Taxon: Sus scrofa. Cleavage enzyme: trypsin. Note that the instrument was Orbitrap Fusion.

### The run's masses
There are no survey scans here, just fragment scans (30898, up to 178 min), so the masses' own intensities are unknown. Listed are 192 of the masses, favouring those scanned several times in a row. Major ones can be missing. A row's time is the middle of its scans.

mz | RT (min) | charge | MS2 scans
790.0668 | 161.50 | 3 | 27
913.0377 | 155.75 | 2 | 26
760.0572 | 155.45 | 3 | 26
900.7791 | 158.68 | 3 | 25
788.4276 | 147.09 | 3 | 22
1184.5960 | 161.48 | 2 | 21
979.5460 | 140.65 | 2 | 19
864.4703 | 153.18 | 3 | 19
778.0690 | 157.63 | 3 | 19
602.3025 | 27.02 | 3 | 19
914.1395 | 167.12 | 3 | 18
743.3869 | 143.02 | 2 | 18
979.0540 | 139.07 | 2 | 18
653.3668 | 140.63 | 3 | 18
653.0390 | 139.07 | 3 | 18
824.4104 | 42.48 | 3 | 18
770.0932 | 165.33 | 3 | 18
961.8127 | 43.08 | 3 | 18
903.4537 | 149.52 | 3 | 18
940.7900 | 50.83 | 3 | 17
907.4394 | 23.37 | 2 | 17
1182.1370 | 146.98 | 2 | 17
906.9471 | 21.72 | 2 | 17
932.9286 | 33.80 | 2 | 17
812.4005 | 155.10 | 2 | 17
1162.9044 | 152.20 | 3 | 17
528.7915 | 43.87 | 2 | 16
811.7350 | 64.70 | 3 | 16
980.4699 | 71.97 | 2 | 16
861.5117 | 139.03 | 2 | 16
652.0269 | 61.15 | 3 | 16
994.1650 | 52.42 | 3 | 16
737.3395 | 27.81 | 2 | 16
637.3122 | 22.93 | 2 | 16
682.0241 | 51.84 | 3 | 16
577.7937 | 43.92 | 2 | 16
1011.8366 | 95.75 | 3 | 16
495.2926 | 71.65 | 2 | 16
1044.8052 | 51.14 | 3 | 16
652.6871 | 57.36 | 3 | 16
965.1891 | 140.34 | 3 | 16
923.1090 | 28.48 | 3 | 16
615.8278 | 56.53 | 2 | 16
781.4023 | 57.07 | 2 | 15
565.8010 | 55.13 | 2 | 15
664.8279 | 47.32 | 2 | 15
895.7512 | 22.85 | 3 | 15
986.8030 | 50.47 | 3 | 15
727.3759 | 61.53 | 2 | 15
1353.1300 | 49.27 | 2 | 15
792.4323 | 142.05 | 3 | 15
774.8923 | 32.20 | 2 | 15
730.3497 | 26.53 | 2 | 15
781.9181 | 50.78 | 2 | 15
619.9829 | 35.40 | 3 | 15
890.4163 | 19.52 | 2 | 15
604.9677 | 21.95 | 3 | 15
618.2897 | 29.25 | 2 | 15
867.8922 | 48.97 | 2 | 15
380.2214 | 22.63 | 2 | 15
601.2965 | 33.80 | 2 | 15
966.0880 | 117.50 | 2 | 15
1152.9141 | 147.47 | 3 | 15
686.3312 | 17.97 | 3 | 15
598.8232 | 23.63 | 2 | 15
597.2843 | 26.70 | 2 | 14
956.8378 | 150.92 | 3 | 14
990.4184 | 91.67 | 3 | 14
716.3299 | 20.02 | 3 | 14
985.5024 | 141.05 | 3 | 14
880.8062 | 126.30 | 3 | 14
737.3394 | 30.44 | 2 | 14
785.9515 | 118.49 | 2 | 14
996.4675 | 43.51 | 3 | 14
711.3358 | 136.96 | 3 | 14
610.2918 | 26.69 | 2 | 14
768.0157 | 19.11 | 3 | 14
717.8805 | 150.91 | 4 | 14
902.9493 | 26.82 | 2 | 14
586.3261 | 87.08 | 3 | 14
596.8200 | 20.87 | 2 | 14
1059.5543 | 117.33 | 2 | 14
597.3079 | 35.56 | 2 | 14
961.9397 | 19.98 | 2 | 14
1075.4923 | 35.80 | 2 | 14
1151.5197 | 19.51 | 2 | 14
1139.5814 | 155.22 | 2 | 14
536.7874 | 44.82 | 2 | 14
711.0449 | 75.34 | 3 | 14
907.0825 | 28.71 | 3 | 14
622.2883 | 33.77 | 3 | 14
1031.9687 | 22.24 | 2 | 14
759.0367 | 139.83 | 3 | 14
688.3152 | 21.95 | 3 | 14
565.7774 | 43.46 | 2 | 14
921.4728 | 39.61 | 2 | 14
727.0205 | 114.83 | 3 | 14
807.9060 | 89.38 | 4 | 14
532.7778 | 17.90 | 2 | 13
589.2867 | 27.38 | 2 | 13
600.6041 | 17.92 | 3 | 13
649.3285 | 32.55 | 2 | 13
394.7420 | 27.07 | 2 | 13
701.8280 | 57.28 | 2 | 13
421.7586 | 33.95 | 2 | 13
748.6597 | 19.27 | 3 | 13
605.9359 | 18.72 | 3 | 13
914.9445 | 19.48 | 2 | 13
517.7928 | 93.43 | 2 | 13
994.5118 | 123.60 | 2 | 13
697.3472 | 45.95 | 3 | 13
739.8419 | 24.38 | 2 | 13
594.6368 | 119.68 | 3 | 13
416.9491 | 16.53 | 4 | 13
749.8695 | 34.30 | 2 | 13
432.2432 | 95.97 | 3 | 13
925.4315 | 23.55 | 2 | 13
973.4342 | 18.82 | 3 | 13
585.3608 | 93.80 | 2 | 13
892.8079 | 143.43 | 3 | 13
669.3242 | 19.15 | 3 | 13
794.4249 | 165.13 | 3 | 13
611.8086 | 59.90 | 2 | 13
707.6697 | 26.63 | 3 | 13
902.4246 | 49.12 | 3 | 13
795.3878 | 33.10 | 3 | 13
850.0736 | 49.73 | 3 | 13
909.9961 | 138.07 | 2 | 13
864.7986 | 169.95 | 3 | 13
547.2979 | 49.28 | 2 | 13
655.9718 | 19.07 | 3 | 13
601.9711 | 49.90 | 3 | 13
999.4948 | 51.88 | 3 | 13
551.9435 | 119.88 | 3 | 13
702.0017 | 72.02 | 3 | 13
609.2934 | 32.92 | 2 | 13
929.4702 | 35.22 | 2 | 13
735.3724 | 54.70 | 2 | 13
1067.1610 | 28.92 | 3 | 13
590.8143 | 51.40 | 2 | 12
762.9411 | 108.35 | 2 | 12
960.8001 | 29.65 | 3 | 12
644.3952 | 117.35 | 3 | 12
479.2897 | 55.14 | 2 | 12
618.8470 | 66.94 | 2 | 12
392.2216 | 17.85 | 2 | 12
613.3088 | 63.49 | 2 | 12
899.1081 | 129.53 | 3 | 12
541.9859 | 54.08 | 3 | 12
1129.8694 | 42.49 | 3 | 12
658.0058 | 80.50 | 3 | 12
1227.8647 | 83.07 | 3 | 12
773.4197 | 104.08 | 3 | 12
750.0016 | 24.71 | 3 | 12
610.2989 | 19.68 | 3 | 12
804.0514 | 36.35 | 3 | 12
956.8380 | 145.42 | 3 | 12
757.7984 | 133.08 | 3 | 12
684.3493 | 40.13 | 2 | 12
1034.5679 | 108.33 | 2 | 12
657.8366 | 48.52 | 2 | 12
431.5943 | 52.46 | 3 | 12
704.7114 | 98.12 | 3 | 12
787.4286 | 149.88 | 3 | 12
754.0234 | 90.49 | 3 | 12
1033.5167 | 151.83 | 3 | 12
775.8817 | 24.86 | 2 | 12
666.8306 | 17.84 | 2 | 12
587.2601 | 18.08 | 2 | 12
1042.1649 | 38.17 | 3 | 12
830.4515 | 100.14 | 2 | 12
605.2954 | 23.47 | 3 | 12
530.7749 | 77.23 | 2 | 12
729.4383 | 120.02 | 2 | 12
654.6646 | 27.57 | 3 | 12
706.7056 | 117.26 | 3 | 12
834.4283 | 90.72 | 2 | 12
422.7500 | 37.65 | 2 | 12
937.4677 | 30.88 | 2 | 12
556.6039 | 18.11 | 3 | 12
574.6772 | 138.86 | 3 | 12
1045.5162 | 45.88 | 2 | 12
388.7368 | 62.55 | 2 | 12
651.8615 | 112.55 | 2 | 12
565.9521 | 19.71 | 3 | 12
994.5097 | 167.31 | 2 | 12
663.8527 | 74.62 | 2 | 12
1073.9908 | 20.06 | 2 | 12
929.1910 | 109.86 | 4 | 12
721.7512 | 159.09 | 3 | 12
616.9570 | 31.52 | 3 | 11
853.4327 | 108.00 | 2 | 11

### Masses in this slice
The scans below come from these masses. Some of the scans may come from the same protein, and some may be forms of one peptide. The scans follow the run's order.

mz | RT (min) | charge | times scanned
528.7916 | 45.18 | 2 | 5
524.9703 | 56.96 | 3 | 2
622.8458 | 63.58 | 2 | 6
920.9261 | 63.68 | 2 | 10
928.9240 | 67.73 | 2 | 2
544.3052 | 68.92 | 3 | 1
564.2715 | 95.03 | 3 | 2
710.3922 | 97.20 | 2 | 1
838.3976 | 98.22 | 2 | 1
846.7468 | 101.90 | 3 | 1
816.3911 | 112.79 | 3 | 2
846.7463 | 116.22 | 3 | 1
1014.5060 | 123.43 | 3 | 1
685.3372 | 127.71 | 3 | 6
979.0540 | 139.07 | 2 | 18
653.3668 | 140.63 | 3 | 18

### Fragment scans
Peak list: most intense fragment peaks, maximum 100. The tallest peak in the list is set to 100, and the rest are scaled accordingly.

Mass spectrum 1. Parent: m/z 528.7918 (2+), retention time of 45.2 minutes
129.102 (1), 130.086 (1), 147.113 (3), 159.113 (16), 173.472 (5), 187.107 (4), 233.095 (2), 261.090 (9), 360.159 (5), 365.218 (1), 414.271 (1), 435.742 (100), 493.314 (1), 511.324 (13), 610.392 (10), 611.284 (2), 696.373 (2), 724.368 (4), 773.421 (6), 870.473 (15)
Ions assigned:
- y1, 147.113
- y4, 414.271
- y5, 511.324
- y6, 610.392
- y7, 773.421
- y8, 870.473
- y8^2+, 435.742
- b2, 187.107
- y1-18, 129.102
- y1-17, 130.086
- a2, 159.113
- int. PM(+31.99)-28, 233.095
- int. PM(+31.99), 261.090
- int. VPM(+31.99), 360.159
- int. PPGI, 365.218
- int. PM(+31.99)VPPG, 611.284
Sequence: SVPM(+31.99)VPPGIK
Confidence: good
Protein: Lumican (LUM, A0A8D1H059)

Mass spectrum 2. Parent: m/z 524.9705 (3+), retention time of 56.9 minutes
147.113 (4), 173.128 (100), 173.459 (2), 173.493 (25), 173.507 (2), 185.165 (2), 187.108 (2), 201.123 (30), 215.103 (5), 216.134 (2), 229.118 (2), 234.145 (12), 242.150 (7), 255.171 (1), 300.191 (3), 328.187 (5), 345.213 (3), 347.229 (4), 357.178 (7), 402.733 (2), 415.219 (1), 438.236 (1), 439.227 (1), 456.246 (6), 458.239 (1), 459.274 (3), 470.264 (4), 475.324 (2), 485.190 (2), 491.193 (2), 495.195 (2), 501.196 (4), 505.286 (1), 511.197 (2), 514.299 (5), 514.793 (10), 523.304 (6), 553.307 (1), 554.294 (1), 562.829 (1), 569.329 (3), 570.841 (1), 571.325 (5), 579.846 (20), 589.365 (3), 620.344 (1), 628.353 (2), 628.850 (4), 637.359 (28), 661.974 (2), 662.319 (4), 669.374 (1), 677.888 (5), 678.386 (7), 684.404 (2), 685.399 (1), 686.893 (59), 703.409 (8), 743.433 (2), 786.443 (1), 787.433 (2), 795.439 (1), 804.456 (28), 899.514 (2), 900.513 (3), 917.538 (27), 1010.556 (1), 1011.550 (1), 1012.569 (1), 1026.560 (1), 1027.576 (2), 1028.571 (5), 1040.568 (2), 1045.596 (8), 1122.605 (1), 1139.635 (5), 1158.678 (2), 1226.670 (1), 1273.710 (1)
Ions assigned:
- y1, 147.113
- y2, 234.145
- y3, 347.229
- y4, 475.324
- y5, 589.365
- y6, 703.409
- y7, 804.456
- y7^2+, 402.733
- y8, 917.538
- y8^2+, 459.274
- y9, 1045.596
- y9^2+, 523.304
- y10, 1158.678
- y10^2+, 579.846
- y11, 1273.710
- y11^2+, 637.359
- y12^2+, 686.893
- y13^2+, 743.433
- b2, 201.123
- b3, 300.191
- b4, 415.219
- b11, 1226.670
- y2-18, 216.134
- y6-18, 685.399
- y7-18, 786.443
- y7-17, 787.433
- y8-17, 900.513
- y9-17, 1028.571
- y9-18^2+, 514.299
- y9-17^2+, 514.793
- y10-18^2+, 570.841
- y11-18^2+, 628.353
- y11-17^2+, 628.850
- y12-18^2+, 677.888
- y12-17^2+, 678.386
- a2, 173.128
- int. VD-28, 187.108
- int. VD, 215.103
- int. DL, 229.118
- int. LQ, 242.150
- int. LVD, 328.187
- int. DLQ, 357.178
- int. VDLQ, 456.246
- int. DLQL, 470.264
Sequence: SLVDLQLTNNKISK
Confidence: firm
Protein: Lumican (LUM, A0A8D1H059)

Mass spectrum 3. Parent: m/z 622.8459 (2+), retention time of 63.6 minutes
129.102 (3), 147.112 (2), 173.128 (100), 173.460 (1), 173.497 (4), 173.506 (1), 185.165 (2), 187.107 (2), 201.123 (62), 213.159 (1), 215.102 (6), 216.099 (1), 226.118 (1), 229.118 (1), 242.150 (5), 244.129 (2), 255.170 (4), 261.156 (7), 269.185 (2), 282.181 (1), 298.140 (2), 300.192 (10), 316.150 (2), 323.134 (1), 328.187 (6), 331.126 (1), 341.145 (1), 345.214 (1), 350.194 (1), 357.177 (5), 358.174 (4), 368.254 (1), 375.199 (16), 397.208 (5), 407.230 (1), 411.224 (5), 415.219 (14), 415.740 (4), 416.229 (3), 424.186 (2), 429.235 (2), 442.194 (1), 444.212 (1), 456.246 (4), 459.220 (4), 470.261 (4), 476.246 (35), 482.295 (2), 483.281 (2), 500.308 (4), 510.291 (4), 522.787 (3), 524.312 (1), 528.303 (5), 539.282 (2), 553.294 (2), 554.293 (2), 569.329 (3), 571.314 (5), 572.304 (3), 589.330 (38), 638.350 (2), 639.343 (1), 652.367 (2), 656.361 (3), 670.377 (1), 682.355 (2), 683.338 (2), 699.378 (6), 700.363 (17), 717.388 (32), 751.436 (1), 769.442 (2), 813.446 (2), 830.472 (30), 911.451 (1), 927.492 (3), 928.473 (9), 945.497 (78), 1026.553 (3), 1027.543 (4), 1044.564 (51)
Against scan 2, this peptide measures about 328.21 Da lighter. The peaks in common include that scan's b2, b3, b4 and y1. Shifted by that mass: scan 2's y5 to 261.156 (y2 here), y6 to 375.199 (y3 here), y7 to 476.246 (y4 here), y8 to 589.330 (y5 here), y9 to 717.388 (y6 here).
Ions assigned:
- y1, 147.112
- y2, 261.156
- y3, 375.199
- y4, 476.246
- y5, 589.330
- y6, 717.388
- y7, 830.472
- y7^2+, 415.740
- y8, 945.497
- y9, 1044.564
- y9^2+, 522.787
- b2, 201.123
- b3, 300.192
- b4, 415.219
- b5, 528.303
- b6, 656.361
- b7, 769.442
- y1-18, 129.102
- y2-17, 244.129
- y3-17, 358.174
- y4-17, 459.220
- y5-18, 571.314
- y5-17, 572.304
- y6-18, 699.378
- y6-17, 700.363
- y6-18^2+, 350.194
- y7-17, 813.446
- y7-17^2+, 407.230
- y8-18, 927.492
- y8-17, 928.473
- y9-18, 1026.553
- y9-17, 1027.543
- b3-18, 282.181
- b4-18, 397.208
- b5-18, 510.291
- b6-18, 638.350
- b7-18, 751.436
- a2, 173.128
- a5, 500.308
- int. LV-28, 185.165
- int. VD-28, 187.107
- int. LV, 213.159
- int. VD, 215.102
- int. TN, 216.099
- int. DL, 229.118
- int. LQ, 242.150
- int. LVD, 328.187
- int. DLQ, 357.177
- int. VDLQ, 456.246
- int. DLQL, 470.261
Sequence: SLVDLQLTNNK
Confidence: firm
Protein: Lumican (LUM, A0A8D1H059)

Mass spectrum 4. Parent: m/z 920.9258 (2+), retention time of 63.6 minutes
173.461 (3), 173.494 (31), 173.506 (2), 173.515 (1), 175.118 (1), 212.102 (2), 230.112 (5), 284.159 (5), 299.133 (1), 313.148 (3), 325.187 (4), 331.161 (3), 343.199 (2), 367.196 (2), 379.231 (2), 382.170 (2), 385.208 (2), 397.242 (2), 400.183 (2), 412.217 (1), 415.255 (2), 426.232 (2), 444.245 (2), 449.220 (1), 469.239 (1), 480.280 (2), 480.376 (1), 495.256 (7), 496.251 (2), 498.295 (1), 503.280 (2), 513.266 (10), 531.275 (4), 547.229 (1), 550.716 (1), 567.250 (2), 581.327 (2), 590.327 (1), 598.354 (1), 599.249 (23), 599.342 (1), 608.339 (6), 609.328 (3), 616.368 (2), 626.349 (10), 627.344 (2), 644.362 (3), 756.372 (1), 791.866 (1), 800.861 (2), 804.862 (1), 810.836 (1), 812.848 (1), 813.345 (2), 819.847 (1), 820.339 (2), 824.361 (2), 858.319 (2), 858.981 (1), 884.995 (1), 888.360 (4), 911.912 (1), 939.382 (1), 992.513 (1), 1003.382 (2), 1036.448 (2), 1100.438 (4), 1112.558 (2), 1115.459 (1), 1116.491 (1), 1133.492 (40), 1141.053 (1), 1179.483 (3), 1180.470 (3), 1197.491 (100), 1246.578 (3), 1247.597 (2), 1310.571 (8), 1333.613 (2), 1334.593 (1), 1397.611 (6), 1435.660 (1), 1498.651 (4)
Ions assigned:
- y1, 175.118
- y3, 449.220
- y6, 888.360
- y7, 1003.382
- y8, 1100.438
- y8^2+, 550.716
- y9, 1197.491
- y9^2+, 599.249
- y10, 1310.571
- y11, 1397.611
- y12, 1498.651
- b3, 343.199
- b4, 444.245
- b5, 531.275
- b6, 644.362
- y6-64, 824.361
- y7-64, 939.382
- y9-64, 1133.492
- y9-18, 1179.483
- y9-17, 1180.470
- y9-64^2+, 567.250
- y11-64, 1333.613
- y13-18^2+, 804.862
- b3-18, 325.187
- b4-18, 426.232
- b5-18, 513.266
- b6-18, 626.349
- b11-17, 1246.578
- a5, 503.280
- a6, 616.368
- prec-18^2+, 911.912
- int. TQ-18, 212.102
- int. TQ, 230.112
- int. TQT-18, 313.148
- int. TQT, 331.161
Sequence: ITQTSLPPDM(+15.99)YEC(+58.01)LR
Confidence: firm
Protein: Lumican (LUM, A0A8D1H059)

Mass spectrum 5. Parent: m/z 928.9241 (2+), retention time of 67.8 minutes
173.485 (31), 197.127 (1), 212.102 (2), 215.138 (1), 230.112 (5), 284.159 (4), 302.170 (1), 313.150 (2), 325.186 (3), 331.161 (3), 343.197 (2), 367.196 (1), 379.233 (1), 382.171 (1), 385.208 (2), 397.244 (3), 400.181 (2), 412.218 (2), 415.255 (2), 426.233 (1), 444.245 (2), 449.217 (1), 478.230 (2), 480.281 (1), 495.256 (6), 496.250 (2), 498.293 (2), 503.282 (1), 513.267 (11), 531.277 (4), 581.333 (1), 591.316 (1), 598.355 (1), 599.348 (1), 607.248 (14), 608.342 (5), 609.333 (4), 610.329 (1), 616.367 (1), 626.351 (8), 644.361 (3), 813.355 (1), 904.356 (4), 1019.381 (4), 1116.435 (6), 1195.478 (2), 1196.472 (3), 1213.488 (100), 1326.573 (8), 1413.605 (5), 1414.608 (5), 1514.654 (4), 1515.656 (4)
Compared with scan 4, the neutral mass is about 16.00 Da heavier. Recurring here: scan 4's b3, b4, b5, b6 and y3. Shifted by that mass, divided by the ion's charge: scan 4's y6 to 904.356, y7 to 1019.381, y8 to 1116.435, y9 to 1213.488, y9^2+ to 607.248.
Ions assigned:
- y3, 449.217
- y6, 904.356
- y7, 1019.381
- y8, 1116.435
- y9, 1213.488
- y9^2+, 607.248
- y10, 1326.573
- y11, 1413.605
- y12, 1514.654
- b2, 215.138
- b3, 343.197
- b4, 444.245
- b5, 531.277
- b6, 644.361
- y9-18, 1195.478
- b2-18, 197.127
- b3-18, 325.186
- b4-18, 426.233
- b5-18, 513.267
- b6-18, 626.351
- a5, 503.282
- a6, 616.367
- int. TQ-18, 212.102
- int. TQ, 230.112
- int. TSL-18, 284.159
- int. TSL, 302.170
- int. TQT-18, 313.150
- int. TQT, 331.161
- y11 M+1, 1414.608
- y12 M+1, 1515.656
Sequence: ITQTSLPPDM(+31.99)YEC(+58.01)LR
Confidence: good
Protein: Lumican (LUM, A0A8D1H059)

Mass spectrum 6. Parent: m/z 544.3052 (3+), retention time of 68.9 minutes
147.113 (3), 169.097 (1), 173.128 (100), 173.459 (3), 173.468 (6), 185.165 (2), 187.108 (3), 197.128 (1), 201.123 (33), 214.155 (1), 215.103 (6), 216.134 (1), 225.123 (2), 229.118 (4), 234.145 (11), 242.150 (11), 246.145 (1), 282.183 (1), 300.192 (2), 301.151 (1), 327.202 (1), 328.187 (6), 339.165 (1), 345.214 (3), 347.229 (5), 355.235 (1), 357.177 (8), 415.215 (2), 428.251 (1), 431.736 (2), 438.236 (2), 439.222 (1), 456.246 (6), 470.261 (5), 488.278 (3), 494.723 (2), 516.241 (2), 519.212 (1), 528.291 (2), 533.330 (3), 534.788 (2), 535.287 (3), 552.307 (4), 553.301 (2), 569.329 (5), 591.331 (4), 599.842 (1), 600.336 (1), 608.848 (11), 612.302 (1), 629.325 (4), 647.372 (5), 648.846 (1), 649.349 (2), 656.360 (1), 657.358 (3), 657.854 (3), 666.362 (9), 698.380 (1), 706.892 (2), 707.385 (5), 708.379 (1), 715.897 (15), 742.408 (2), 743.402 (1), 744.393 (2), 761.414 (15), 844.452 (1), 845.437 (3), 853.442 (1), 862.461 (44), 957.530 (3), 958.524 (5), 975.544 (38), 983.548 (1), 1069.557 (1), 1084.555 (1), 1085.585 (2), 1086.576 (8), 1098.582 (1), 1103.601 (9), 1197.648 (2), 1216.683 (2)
Compared with scan 2, this peptide measures about 58.00 Da heavier. The peaks in common include scan 2's b2, b3, b4, y1, y2 and y3. Shifted by that mass, divided by the ion's charge: that scan's y4 to 533.330, y5 to 647.372, y6 to 761.414, y7 to 862.461, y7^2+ to 431.736.
Ions assigned:
- y1, 147.113
- y2, 234.145
- y3, 347.229
- y4, 533.330
- y5, 647.372
- y6, 761.414
- y7, 862.461
- y7^2+, 431.736
- y8, 975.544
- y8^2+, 488.278
- y9, 1103.601
- y9^2+, 552.307
- y10, 1216.683
- y10^2+, 608.848
- y11^2+, 666.362
- y12^2+, 715.897
- b2, 201.123
- b3, 300.192
- b4, 415.215
- b6, 656.360
- b10, 1098.582
- y2-18, 216.134
- y6-18, 743.402
- y6-17, 744.393
- y7-18, 844.452
- y7-17, 845.437
- y8-18, 957.530
- y8-17, 958.524
- y9-18, 1085.585
- y9-17, 1086.576
- y10-18^2+, 599.842
- y10-17^2+, 600.336
- y11-18^2+, 657.358
- y11-17^2+, 657.854
- y12-18^2+, 706.892
- y12-17^2+, 707.385
- b3-18, 282.183
- a2, 173.128
- int. VD-28, 187.108
- int. LQ-28, 214.155
- int. VD, 215.103
- int. DL, 229.118
- int. LQ, 242.150
- int. NK(+58.01), 301.151
- int. LVD, 328.187
- int. LQL, 355.235
- int. DLQ, 357.177
- int. VDLQ, 456.246
- int. DLQL, 470.261
- int. TNNK(+58.01), 516.241
Sequence: SLVDLQLTNNK(+58.01)ISK
Confidence: fair
Protein: Lumican (LUM, A0A8D1H059), if the peptide is right

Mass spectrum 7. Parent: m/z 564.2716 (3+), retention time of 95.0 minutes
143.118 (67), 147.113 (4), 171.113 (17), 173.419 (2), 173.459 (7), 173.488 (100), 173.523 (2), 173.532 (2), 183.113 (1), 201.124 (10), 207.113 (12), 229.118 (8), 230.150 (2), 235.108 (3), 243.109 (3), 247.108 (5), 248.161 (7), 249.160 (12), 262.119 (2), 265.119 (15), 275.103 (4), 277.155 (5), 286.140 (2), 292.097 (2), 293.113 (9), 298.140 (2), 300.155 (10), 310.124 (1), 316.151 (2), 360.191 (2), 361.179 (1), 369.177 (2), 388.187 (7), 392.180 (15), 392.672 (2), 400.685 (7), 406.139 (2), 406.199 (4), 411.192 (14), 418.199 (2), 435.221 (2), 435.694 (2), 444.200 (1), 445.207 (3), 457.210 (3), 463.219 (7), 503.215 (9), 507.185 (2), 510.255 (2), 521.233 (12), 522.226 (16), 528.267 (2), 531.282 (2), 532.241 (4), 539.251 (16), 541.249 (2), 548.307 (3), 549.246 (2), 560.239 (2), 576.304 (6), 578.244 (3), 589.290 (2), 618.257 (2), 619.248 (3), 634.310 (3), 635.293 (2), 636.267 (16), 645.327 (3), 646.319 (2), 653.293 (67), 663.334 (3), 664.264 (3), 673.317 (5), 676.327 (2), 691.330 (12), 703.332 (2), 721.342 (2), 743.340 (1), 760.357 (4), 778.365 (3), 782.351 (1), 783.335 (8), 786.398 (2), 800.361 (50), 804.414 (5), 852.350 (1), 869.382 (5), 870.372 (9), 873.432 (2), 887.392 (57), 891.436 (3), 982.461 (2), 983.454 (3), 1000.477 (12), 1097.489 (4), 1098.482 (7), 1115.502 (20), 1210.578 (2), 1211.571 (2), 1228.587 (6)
Ions assigned:
- y1, 147.113
- y2, 248.161
- y3, 411.192
- y4, 539.251
- y5, 653.293
- y6, 800.361
- y6^2+, 400.685
- y7, 887.392
- y7^2+, 444.200
- y8, 1000.477
- y9, 1115.502
- y10, 1228.587
- b2, 171.113
- b3, 300.155
- b4, 463.219
- b5, 576.304
- b6, 691.330
- b7, 804.414
- y2-18, 230.150
- y4-18, 521.233
- y4-17, 522.226
- y5-17, 636.267
- y6-18, 782.351
- y6-17, 783.335
- y7-18, 869.382
- y7-17, 870.372
- y8-18, 982.461
- y8-17, 983.454
- y9-18, 1097.489
- y9-17, 1098.482
- y9-18^2+, 549.246
- y10-18, 1210.578
- y10-17, 1211.571
- b4-18, 445.207
- b6-18, 673.317
- b7-18, 786.398
- b8-18, 873.432
- a2, 143.118
- a4, 435.221
- a5, 548.307
- a6, 663.334
- int. LS-18, 183.113
- int. LS, 201.124
- int. SF-28, 207.113
- int. LD, 229.118
- int. SF, 235.108
- int. NQ, 243.109
- int. YL-28, 249.160
- int. FN, 262.119
- int. EY-28, 265.119
- int. EY-18, 275.103
- int. YL, 277.155
- int. QM(+31.99), 292.097
- int. EY, 293.113
- int. DLS-18, 298.140
- int. DLS, 316.151
- int. LEY-18, 388.187
- int. YLD, 392.180
- int. NQM(+31.99), 406.139
- int. LEY, 406.199
- int. NQM(+31.99)T, 507.185
Sequence: GLEYLDLSFNQM(+31.99)TK
Confidence: good
Protein: Lumican (LUM, A0A8D1H059)

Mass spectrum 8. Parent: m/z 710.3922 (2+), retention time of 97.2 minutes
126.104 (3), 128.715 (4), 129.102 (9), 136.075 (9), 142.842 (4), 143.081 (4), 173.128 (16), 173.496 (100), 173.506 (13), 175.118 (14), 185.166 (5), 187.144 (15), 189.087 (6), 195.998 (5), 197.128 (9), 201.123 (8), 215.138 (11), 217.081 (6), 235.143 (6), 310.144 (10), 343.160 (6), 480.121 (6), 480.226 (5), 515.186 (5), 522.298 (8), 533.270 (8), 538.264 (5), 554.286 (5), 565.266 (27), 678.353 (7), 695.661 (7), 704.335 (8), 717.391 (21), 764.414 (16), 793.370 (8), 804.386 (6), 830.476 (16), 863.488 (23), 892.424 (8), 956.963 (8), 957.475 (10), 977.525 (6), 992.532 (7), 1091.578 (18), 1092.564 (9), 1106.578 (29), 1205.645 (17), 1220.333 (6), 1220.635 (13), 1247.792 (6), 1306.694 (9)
Ions assigned:
- y2, 310.144
- y4, 522.298
- y6, 764.414
- y7, 863.488
- y8, 992.532
- y9, 1106.578
- y10, 1205.645
- y11, 1306.694
- b2, 215.138
- y1-18, 129.102
- b2-18, 197.128
- a2, 187.144
- int. VNE, 343.160
Sequence: ITVNEVELLVM(+31.99)K
Confidence: good
Protein: 26S proteasome non-ATPase regulatory subunit 13 (PSMD13, A0A5G2R6X9)

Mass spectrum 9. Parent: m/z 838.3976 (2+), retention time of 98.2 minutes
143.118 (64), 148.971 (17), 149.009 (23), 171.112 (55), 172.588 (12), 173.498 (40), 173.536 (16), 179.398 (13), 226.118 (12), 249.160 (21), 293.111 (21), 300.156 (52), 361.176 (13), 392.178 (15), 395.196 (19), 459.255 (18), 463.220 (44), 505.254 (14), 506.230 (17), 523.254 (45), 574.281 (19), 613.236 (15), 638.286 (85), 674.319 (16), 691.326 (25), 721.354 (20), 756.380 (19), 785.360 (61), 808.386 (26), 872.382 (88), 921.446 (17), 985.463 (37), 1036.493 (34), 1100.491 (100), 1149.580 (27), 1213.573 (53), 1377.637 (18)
Compared with scan 7, the neutral mass is about 15.01 Da lighter. The peaks in common include that scan's b2, b3, b4 and b6. Shifted by that mass: scan 7's y5 to 638.286, y6 to 785.360, y7 to 872.382, y8 to 985.463, y9 to 1100.491.
Ions assigned:
- y3, 395.196
- y4, 523.254
- y5, 638.286
- y6, 785.360
- y7, 872.382
- y8, 985.463
- y9, 1100.491
- y10, 1213.573
- b2, 171.112
- b3, 300.156
- b4, 463.220
- b6, 691.326
- y4-64, 459.255
- y4-17, 506.230
- y5-64, 574.281
- y6-64, 721.354
- y7-64, 808.386
- y9-64, 1036.493
- y10-64, 1149.580
- a2, 143.118
- int. EY, 293.111
- int. YLD, 392.178
Sequence: GLEYLDLSFN(+0.98)QM(+15.99)TK
Confidence: firm
Protein: Lumican (LUM, A0A8D1H059)

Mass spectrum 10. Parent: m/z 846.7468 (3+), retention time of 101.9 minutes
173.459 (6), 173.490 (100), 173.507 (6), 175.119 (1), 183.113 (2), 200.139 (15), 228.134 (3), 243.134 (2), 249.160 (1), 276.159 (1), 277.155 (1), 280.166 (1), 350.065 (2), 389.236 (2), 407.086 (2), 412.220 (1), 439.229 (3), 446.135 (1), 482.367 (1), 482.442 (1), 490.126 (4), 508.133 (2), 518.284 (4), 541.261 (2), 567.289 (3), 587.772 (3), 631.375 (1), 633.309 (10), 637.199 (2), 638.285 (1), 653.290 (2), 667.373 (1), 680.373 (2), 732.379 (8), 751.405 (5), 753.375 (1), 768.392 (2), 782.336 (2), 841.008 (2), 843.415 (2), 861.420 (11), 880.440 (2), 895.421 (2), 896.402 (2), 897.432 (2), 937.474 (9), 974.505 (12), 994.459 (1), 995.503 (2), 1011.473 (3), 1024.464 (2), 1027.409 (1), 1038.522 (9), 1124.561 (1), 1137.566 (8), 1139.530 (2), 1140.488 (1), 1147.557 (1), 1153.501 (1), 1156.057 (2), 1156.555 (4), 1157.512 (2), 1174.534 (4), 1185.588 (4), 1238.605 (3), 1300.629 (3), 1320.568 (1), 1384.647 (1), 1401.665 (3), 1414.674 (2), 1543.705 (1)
Ions assigned:
- y2, 276.159
- y3, 389.236
- y4, 518.284
- y5, 633.309
- y6, 732.379
- y7, 861.420
- y8, 974.505
- y9, 1137.566
- y10, 1300.629
- y11, 1414.674
- y12, 1543.705
- y19^2+, 1156.057
- b2, 228.134
- b7, 768.392
- b9, 995.503
- b10, 1124.561
- b11, 1238.605
- b12, 1401.665
- y7-18, 843.415
- y19-17^2+, 1147.557
- b12-17, 1384.647
- a2, 200.139
- int. PTVN, 412.220
- int. PTVNE, 541.261
- y19^2+ M+1, 1156.555
Sequence: NIPTVNENLENYYLEVN(+0.98)ELEK
Confidence: firm
Protein: Lumican (LUM, A0A8D1H059)

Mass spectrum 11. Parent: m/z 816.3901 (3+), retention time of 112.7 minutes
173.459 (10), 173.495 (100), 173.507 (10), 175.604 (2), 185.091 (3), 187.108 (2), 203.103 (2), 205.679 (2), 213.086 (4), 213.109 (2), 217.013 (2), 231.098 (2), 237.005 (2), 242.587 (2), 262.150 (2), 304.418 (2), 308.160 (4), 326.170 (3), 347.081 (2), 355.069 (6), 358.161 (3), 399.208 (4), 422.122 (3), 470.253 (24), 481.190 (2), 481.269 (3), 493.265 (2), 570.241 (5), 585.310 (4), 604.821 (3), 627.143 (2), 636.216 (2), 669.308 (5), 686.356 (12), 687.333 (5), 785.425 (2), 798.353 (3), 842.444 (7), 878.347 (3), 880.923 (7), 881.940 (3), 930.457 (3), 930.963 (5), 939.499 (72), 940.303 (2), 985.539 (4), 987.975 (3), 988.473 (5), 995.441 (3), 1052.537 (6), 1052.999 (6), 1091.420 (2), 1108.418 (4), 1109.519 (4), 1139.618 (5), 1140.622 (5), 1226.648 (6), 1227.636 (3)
Ions assigned:
- y2, 262.150
- y3, 399.208
- y5, 585.310
- y6, 686.356
- y7, 785.425
- y8, 842.444
- y9, 939.499
- y9^2+, 470.253
- y11, 1139.618
- y12, 1226.648
- y16^2+, 880.923
- y17^2+, 930.457
- y18^2+, 987.975
- b2, 231.098
- y12-18^2+, 604.821
- b2-18, 213.086
- b3-18, 326.170
- b5-18, 570.241
- b6-18, 669.308
- b7-18, 798.353
- a2, 203.103
- int. SV, 187.108
- int. IED, 358.161
- int. EEM(+31.99), 422.122
- y17^2+ M+1, 930.963
- y18^2+ M+1, 988.473
- y11 M+1, 1140.622
Sequence: ETIEDVEEM(+31.99)LSSLPGVTSVHSR
Confidence: good
Protein: 26S proteasome non-ATPase regulatory subunit 13 (PSMD13, A0A5G2R6X9)

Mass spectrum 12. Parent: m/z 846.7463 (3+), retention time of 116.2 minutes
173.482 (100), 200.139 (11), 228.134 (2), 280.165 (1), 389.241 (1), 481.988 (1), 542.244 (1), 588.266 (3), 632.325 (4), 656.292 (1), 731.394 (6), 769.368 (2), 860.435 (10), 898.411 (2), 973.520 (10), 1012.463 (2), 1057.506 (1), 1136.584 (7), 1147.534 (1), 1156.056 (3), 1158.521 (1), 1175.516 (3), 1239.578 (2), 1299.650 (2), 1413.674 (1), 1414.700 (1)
The same precursor as scan 10, but 14 min later. A modification may sit on another residue here, which would move the fragments between the two sites. Recurring here: scan 10's b2, y3 and y19^2+.
Ions assigned:
- y3, 389.241
- y5, 632.325
- y6, 731.394
- y7, 860.435
- y8, 973.520
- y9, 1136.584
- y10, 1299.650
- y11, 1413.674
- y19^2+, 1156.056
- b2, 228.134
- b7, 769.368
- b11, 1239.578
- y19-17^2+, 1147.534
- a2, 200.139
- int. PTVN(+0.98)E, 542.244
- int. PTVN(+0.98)EN, 656.292
Sequence: NIPTVN(+0.98)ENLENYYLEVNELEK
Confidence: fair
Other candidates: NIPTVNEN(+0.98)LENYYLEVNELEK - speculative
Same sequence; the site is what is uncertain.
Protein: Lumican (LUM, A0A8D1H059)

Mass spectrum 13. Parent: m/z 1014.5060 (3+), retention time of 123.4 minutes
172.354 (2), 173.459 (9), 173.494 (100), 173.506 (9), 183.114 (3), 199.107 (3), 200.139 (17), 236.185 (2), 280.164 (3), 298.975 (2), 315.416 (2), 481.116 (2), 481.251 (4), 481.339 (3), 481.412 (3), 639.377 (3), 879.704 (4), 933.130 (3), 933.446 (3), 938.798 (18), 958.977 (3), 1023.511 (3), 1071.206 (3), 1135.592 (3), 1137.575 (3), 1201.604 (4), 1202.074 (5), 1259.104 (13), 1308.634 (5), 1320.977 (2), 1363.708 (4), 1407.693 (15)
Ions assigned:
- y9, 1135.592
- y11, 1363.708
- y15^2+, 958.977
- y16^2+, 1023.511
- y18^2+, 1137.575
- y19^2+, 1202.074
- y20^2+, 1259.104
- y21^2+, 1308.634
- y23^2+, 1407.693
- y23^3+, 938.798
- a2, 200.139
Sequence: NIPTVNEN(+0.98)LENYYLEVNELEKFEVK
Confidence: tentative
Other candidates: NIPTVN(+0.98)ENLENYYLEVNELEKFEVK - speculative
Same sequence; the site is what is uncertain.
Protein: Lumican (LUM, A0A8D1H059), if the peptide is right

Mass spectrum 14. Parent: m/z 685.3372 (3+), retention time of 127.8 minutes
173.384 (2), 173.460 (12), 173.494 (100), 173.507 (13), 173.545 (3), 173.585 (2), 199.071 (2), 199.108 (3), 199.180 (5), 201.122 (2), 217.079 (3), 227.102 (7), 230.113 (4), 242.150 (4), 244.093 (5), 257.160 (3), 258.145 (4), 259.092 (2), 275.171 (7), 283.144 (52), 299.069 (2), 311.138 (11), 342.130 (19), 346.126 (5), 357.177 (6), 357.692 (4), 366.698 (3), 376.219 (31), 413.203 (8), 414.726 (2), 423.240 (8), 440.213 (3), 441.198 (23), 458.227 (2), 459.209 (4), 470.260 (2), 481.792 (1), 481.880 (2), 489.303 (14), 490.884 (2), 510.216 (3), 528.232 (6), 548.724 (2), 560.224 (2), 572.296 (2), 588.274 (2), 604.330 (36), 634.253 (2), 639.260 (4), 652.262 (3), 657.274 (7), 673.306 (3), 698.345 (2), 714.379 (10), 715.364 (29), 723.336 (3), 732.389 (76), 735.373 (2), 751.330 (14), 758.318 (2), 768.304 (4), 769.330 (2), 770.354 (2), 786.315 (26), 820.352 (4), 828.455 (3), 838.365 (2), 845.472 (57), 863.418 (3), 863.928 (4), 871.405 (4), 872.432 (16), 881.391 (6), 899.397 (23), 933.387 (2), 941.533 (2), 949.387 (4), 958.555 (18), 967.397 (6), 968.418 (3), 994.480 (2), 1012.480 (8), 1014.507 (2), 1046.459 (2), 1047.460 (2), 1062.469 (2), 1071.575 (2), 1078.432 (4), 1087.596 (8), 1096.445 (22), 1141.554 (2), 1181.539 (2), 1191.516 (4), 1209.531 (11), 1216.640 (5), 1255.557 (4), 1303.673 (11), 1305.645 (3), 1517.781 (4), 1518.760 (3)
Ions assigned:
- y2, 275.171
- y3, 376.219
- y4, 489.303
- y5, 604.330
- y6, 732.389
- y6^2+, 366.698
- y7, 845.472
- y7^2+, 423.240
- y8, 958.555
- y9, 1087.596
- y10, 1216.640
- y11, 1303.673
- y13, 1517.781
- y15^2+, 872.432
- b2, 311.138
- b5, 652.262
- b6, 751.330
- b7, 838.365
- b8, 967.397
- b9, 1096.445
- b10, 1209.531
- y2-18, 257.160
- y2-17, 258.145
- y6-18, 714.379
- y6-17, 715.364
- y6-18^2+, 357.692
- y7-17^2+, 414.726
- y8-17, 941.533
- y15-17^2+, 863.928
- b5-18, 634.253
- b7-18, 820.352
- b8-18, 949.387
- b9-18, 1078.432
- b10-18, 1191.516
- a2, 283.144
- a6, 723.336
- a10, 1181.539
- int. PE-28, 199.108
- int. PE, 227.102
- int. TQ, 230.113
- int. IQ, 242.150
- int. QD, 244.093
- int. EE, 259.092
- int. PED, 342.130
- int. SEE, 346.126
- int. IQD, 357.177
- int. PEDV, 441.198
- int. QDIT, 458.227
- int. SEEL, 459.209
- int. LIQD, 470.260
- int. PEDVS, 528.232
- int. PEDVSE, 657.274
Sequence: FYPEDVSEELIQDITQK
Confidence: firm
Protein: Ezrin (A0A480UUL9)

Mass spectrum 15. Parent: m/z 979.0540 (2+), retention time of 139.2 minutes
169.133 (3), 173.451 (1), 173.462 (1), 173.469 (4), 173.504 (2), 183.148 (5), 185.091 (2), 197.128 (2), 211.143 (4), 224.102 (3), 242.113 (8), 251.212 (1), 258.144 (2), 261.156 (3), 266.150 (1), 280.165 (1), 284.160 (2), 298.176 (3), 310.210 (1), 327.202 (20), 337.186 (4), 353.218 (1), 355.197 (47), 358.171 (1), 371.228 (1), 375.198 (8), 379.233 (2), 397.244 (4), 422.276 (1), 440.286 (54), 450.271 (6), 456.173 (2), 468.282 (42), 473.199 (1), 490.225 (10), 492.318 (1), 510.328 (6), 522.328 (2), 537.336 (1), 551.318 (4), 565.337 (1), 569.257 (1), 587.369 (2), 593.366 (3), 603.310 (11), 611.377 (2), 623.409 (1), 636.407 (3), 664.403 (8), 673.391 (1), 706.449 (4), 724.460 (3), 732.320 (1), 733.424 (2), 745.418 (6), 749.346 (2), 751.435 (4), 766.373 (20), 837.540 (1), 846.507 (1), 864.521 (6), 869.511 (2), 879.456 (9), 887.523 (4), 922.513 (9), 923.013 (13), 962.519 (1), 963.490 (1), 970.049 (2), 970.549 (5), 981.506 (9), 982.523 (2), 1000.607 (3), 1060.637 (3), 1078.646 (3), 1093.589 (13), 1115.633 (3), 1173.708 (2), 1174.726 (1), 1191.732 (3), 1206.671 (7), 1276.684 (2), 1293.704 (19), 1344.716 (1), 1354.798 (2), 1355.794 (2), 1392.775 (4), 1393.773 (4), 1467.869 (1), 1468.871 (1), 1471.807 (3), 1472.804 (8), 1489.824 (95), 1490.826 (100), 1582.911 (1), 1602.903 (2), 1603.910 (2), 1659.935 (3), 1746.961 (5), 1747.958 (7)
Ions assigned:
- y2, 261.156
- y3, 375.198
- y4, 490.225
- y5, 603.310
- y6, 766.373
- y7, 879.456
- y9, 1093.589
- y10, 1206.671
- y11, 1293.704
- y12, 1392.775
- y13, 1489.824
- y13^2+, 745.418
- y14, 1602.903
- y15, 1659.935
- y16, 1746.961
- y17^2+, 922.513
- b2, 211.143
- b3, 298.176
- b4, 355.197
- b5, 468.282
- b6, 565.337
- b7, 664.403
- b8, 751.435
- b9, 864.521
- b11, 1078.646
- b12, 1191.732
- b13, 1354.798
- b14, 1467.869
- b15, 1582.911
- y3-17, 358.171
- y4-17, 473.199
- y6-17, 749.346
- y11-17, 1276.684
- y13-18, 1471.807
- y13-17, 1472.804
- b3-18, 280.165
- b4-18, 337.186
- b5-18, 450.271
- b8-18, 733.424
- b9-18, 846.507
- b11-18, 1060.637
- a2, 183.148
- a4, 327.202
- a5, 440.286
- a6, 537.336
- a7, 636.407
- prec-18^2+, 970.049
- prec-17^2+, 970.549
- int. PV-28, 169.133
- int. PS, 185.091
- int. PV, 197.128
- int. PSG-18, 224.102
- int. PSG, 242.113
- int. SGL, 258.144
- int. PVS-18, 266.150
- int. PVS, 284.160
- int. LPV, 310.210
- int. LPVS, 397.244
- int. PVSLL, 510.328
- int. PSGLPV, 551.318
- int. PVSLLT, 611.377
- y17^2+ M+1, 923.013
- b13 M+1, 1355.794
- y12 M+1, 1393.773
- b14 M+1, 1468.871
- y13 M+1, 1490.826
- y14 M+1, 1603.910
- y16 M+1, 1747.958
Sequence: LPSGLPVSLLTLYLDNNK
Confidence: firm
Protein: Lumican (LUM, A0A8D1H059)

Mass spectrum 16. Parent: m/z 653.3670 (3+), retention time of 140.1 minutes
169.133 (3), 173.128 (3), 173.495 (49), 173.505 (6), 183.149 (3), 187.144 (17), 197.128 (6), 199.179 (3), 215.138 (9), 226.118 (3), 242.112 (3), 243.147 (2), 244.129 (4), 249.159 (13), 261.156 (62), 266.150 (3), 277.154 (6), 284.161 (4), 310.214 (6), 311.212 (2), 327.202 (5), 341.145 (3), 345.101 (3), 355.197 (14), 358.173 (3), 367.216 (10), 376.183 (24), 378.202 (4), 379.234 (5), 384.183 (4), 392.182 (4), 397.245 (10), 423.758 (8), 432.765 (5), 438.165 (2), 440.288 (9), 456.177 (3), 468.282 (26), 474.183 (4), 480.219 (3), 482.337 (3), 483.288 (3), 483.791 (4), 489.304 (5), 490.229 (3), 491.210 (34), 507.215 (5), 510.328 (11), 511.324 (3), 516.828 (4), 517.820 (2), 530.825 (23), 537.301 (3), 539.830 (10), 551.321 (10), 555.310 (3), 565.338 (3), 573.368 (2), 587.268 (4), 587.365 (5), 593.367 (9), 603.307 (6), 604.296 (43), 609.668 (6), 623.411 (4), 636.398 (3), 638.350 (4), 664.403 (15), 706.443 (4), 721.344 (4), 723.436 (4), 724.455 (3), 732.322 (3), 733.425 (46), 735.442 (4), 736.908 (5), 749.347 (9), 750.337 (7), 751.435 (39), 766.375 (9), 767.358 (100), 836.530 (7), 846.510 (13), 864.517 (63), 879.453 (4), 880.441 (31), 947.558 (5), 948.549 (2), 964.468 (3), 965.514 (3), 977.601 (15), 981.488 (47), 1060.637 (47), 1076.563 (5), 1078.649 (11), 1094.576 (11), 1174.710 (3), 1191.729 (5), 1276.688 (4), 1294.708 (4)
Compared with scan 15, the neutral mass is about 0.99 Da heavier. The peaks in common include that scan's b5, b6, b7, b8, b9, b11, b12 and y2. Moved by the same mass: scan 15's y3 to 376.183, y4 to 491.210, y5 to 604.296, y6 to 767.358, y7 to 880.441.
Ions assigned:
- y2, 261.156
- y3, 376.183
- y4, 491.210
- y5, 604.296
- y6, 767.358
- y6^2+, 384.183
- y7, 880.441
- y8, 981.488
- y9, 1094.576
- b4, 355.197
- b5, 468.282
- b6, 565.338
- b7, 664.403
- b8, 751.435
- b9, 864.517
- b10, 977.601
- b11, 1078.649
- b12, 1191.729
- y2-18, 243.147
- y2-17, 244.129
- y3-18, 358.173
- y4-17, 474.183
- y5-17, 587.268
- y6-18, 749.347
- y6-17, 750.337
- y8-17, 964.468
- y9-18, 1076.563
- y11-18, 1276.688
- y13-18^2+, 736.908
- b8-18, 733.425
- b9-18, 846.510
- b11-18, 1060.637
- a2, 183.149
- a4, 327.202
- a5, 440.288
- a8, 723.436
- a9, 836.530
- int. PV-28, 169.133
- int. LT-28, 187.144
- int. PV, 197.128
- int. LT, 215.138
- int. PSG, 242.112
- int. LY-28, 249.159
- int. PVS-18, 266.150
- int. LY, 277.154
- int. PVS, 284.161
- int. LPV, 310.214
- int. DN(+0.98)N, 345.101
- int. TLY, 378.202
- int. YLD, 392.182
- int. LPVS, 397.245
- int. PVSLL, 510.328
- int. PSGLPV, 551.321
Sequence: LPSGLPVSLLTLYLDN(+0.98)NK
Confidence: good
Protein: Lumican (LUM, A0A8D1H059)

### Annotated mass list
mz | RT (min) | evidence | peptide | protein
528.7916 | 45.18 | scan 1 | SVPM(+31.99)VPPGIK | LUM
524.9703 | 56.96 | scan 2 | SLVDLQLTNNKISK | LUM
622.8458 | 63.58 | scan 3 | SLVDLQLTNNK | LUM
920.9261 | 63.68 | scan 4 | ITQTSLPPDM(+15.99)YEC(+58.01)LR | LUM
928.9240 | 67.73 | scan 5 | ITQTSLPPDM(+31.99)YEC(+58.01)LR | LUM
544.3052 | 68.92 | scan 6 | SLVDLQLTNNK(+58.01)ISK (uncertain) | LUM, if the peptide is right
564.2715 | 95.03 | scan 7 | GLEYLDLSFNQM(+31.99)TK | LUM
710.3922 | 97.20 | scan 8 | ITVNEVELLVM(+31.99)K | PSMD13
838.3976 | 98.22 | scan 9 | GLEYLDLSFN(+0.98)QM(+15.99)TK | LUM
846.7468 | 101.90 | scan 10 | NIPTVNENLENYYLEVN(+0.98)ELEK | LUM
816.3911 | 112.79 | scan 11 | ETIEDVEEM(+31.99)LSSLPGVTSVHSR | PSMD13
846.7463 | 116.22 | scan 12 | NIPTVN(+0.98)ENLENYYLEVNELEK (site uncertain) | LUM
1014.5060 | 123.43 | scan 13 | NIPTVNEN(+0.98)LENYYLEVNELEKFEVK (uncertain) | LUM, if the peptide is right
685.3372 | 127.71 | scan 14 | FYPEDVSEELIQDITQK | Ezrin (A0A480UUL9)
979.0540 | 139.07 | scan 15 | LPSGLPVSLLTLYLDNNK | LUM
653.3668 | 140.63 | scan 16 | LPSGLPVSLLTLYLDN(+0.98)NK | LUM

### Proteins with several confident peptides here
- Scans 1, 2, 3, 4, 5, 7, 9, 10, 12, 15 and 16: 7 peptides of Lumican (LUM, A0A8D1H059). These scans cover residues 72-81, 150-163, 197-228, 280-300 and 328-342 of its 350 residues. Scans 6 and 13 may belong here too.
- Scans 8 and 11: 2 peptides of 26S proteasome non-ATPase regulatory subunit 13 (PSMD13, A0A5G2R6X9). These scans cover residues 133-154 and 302-313 of its 434 residues.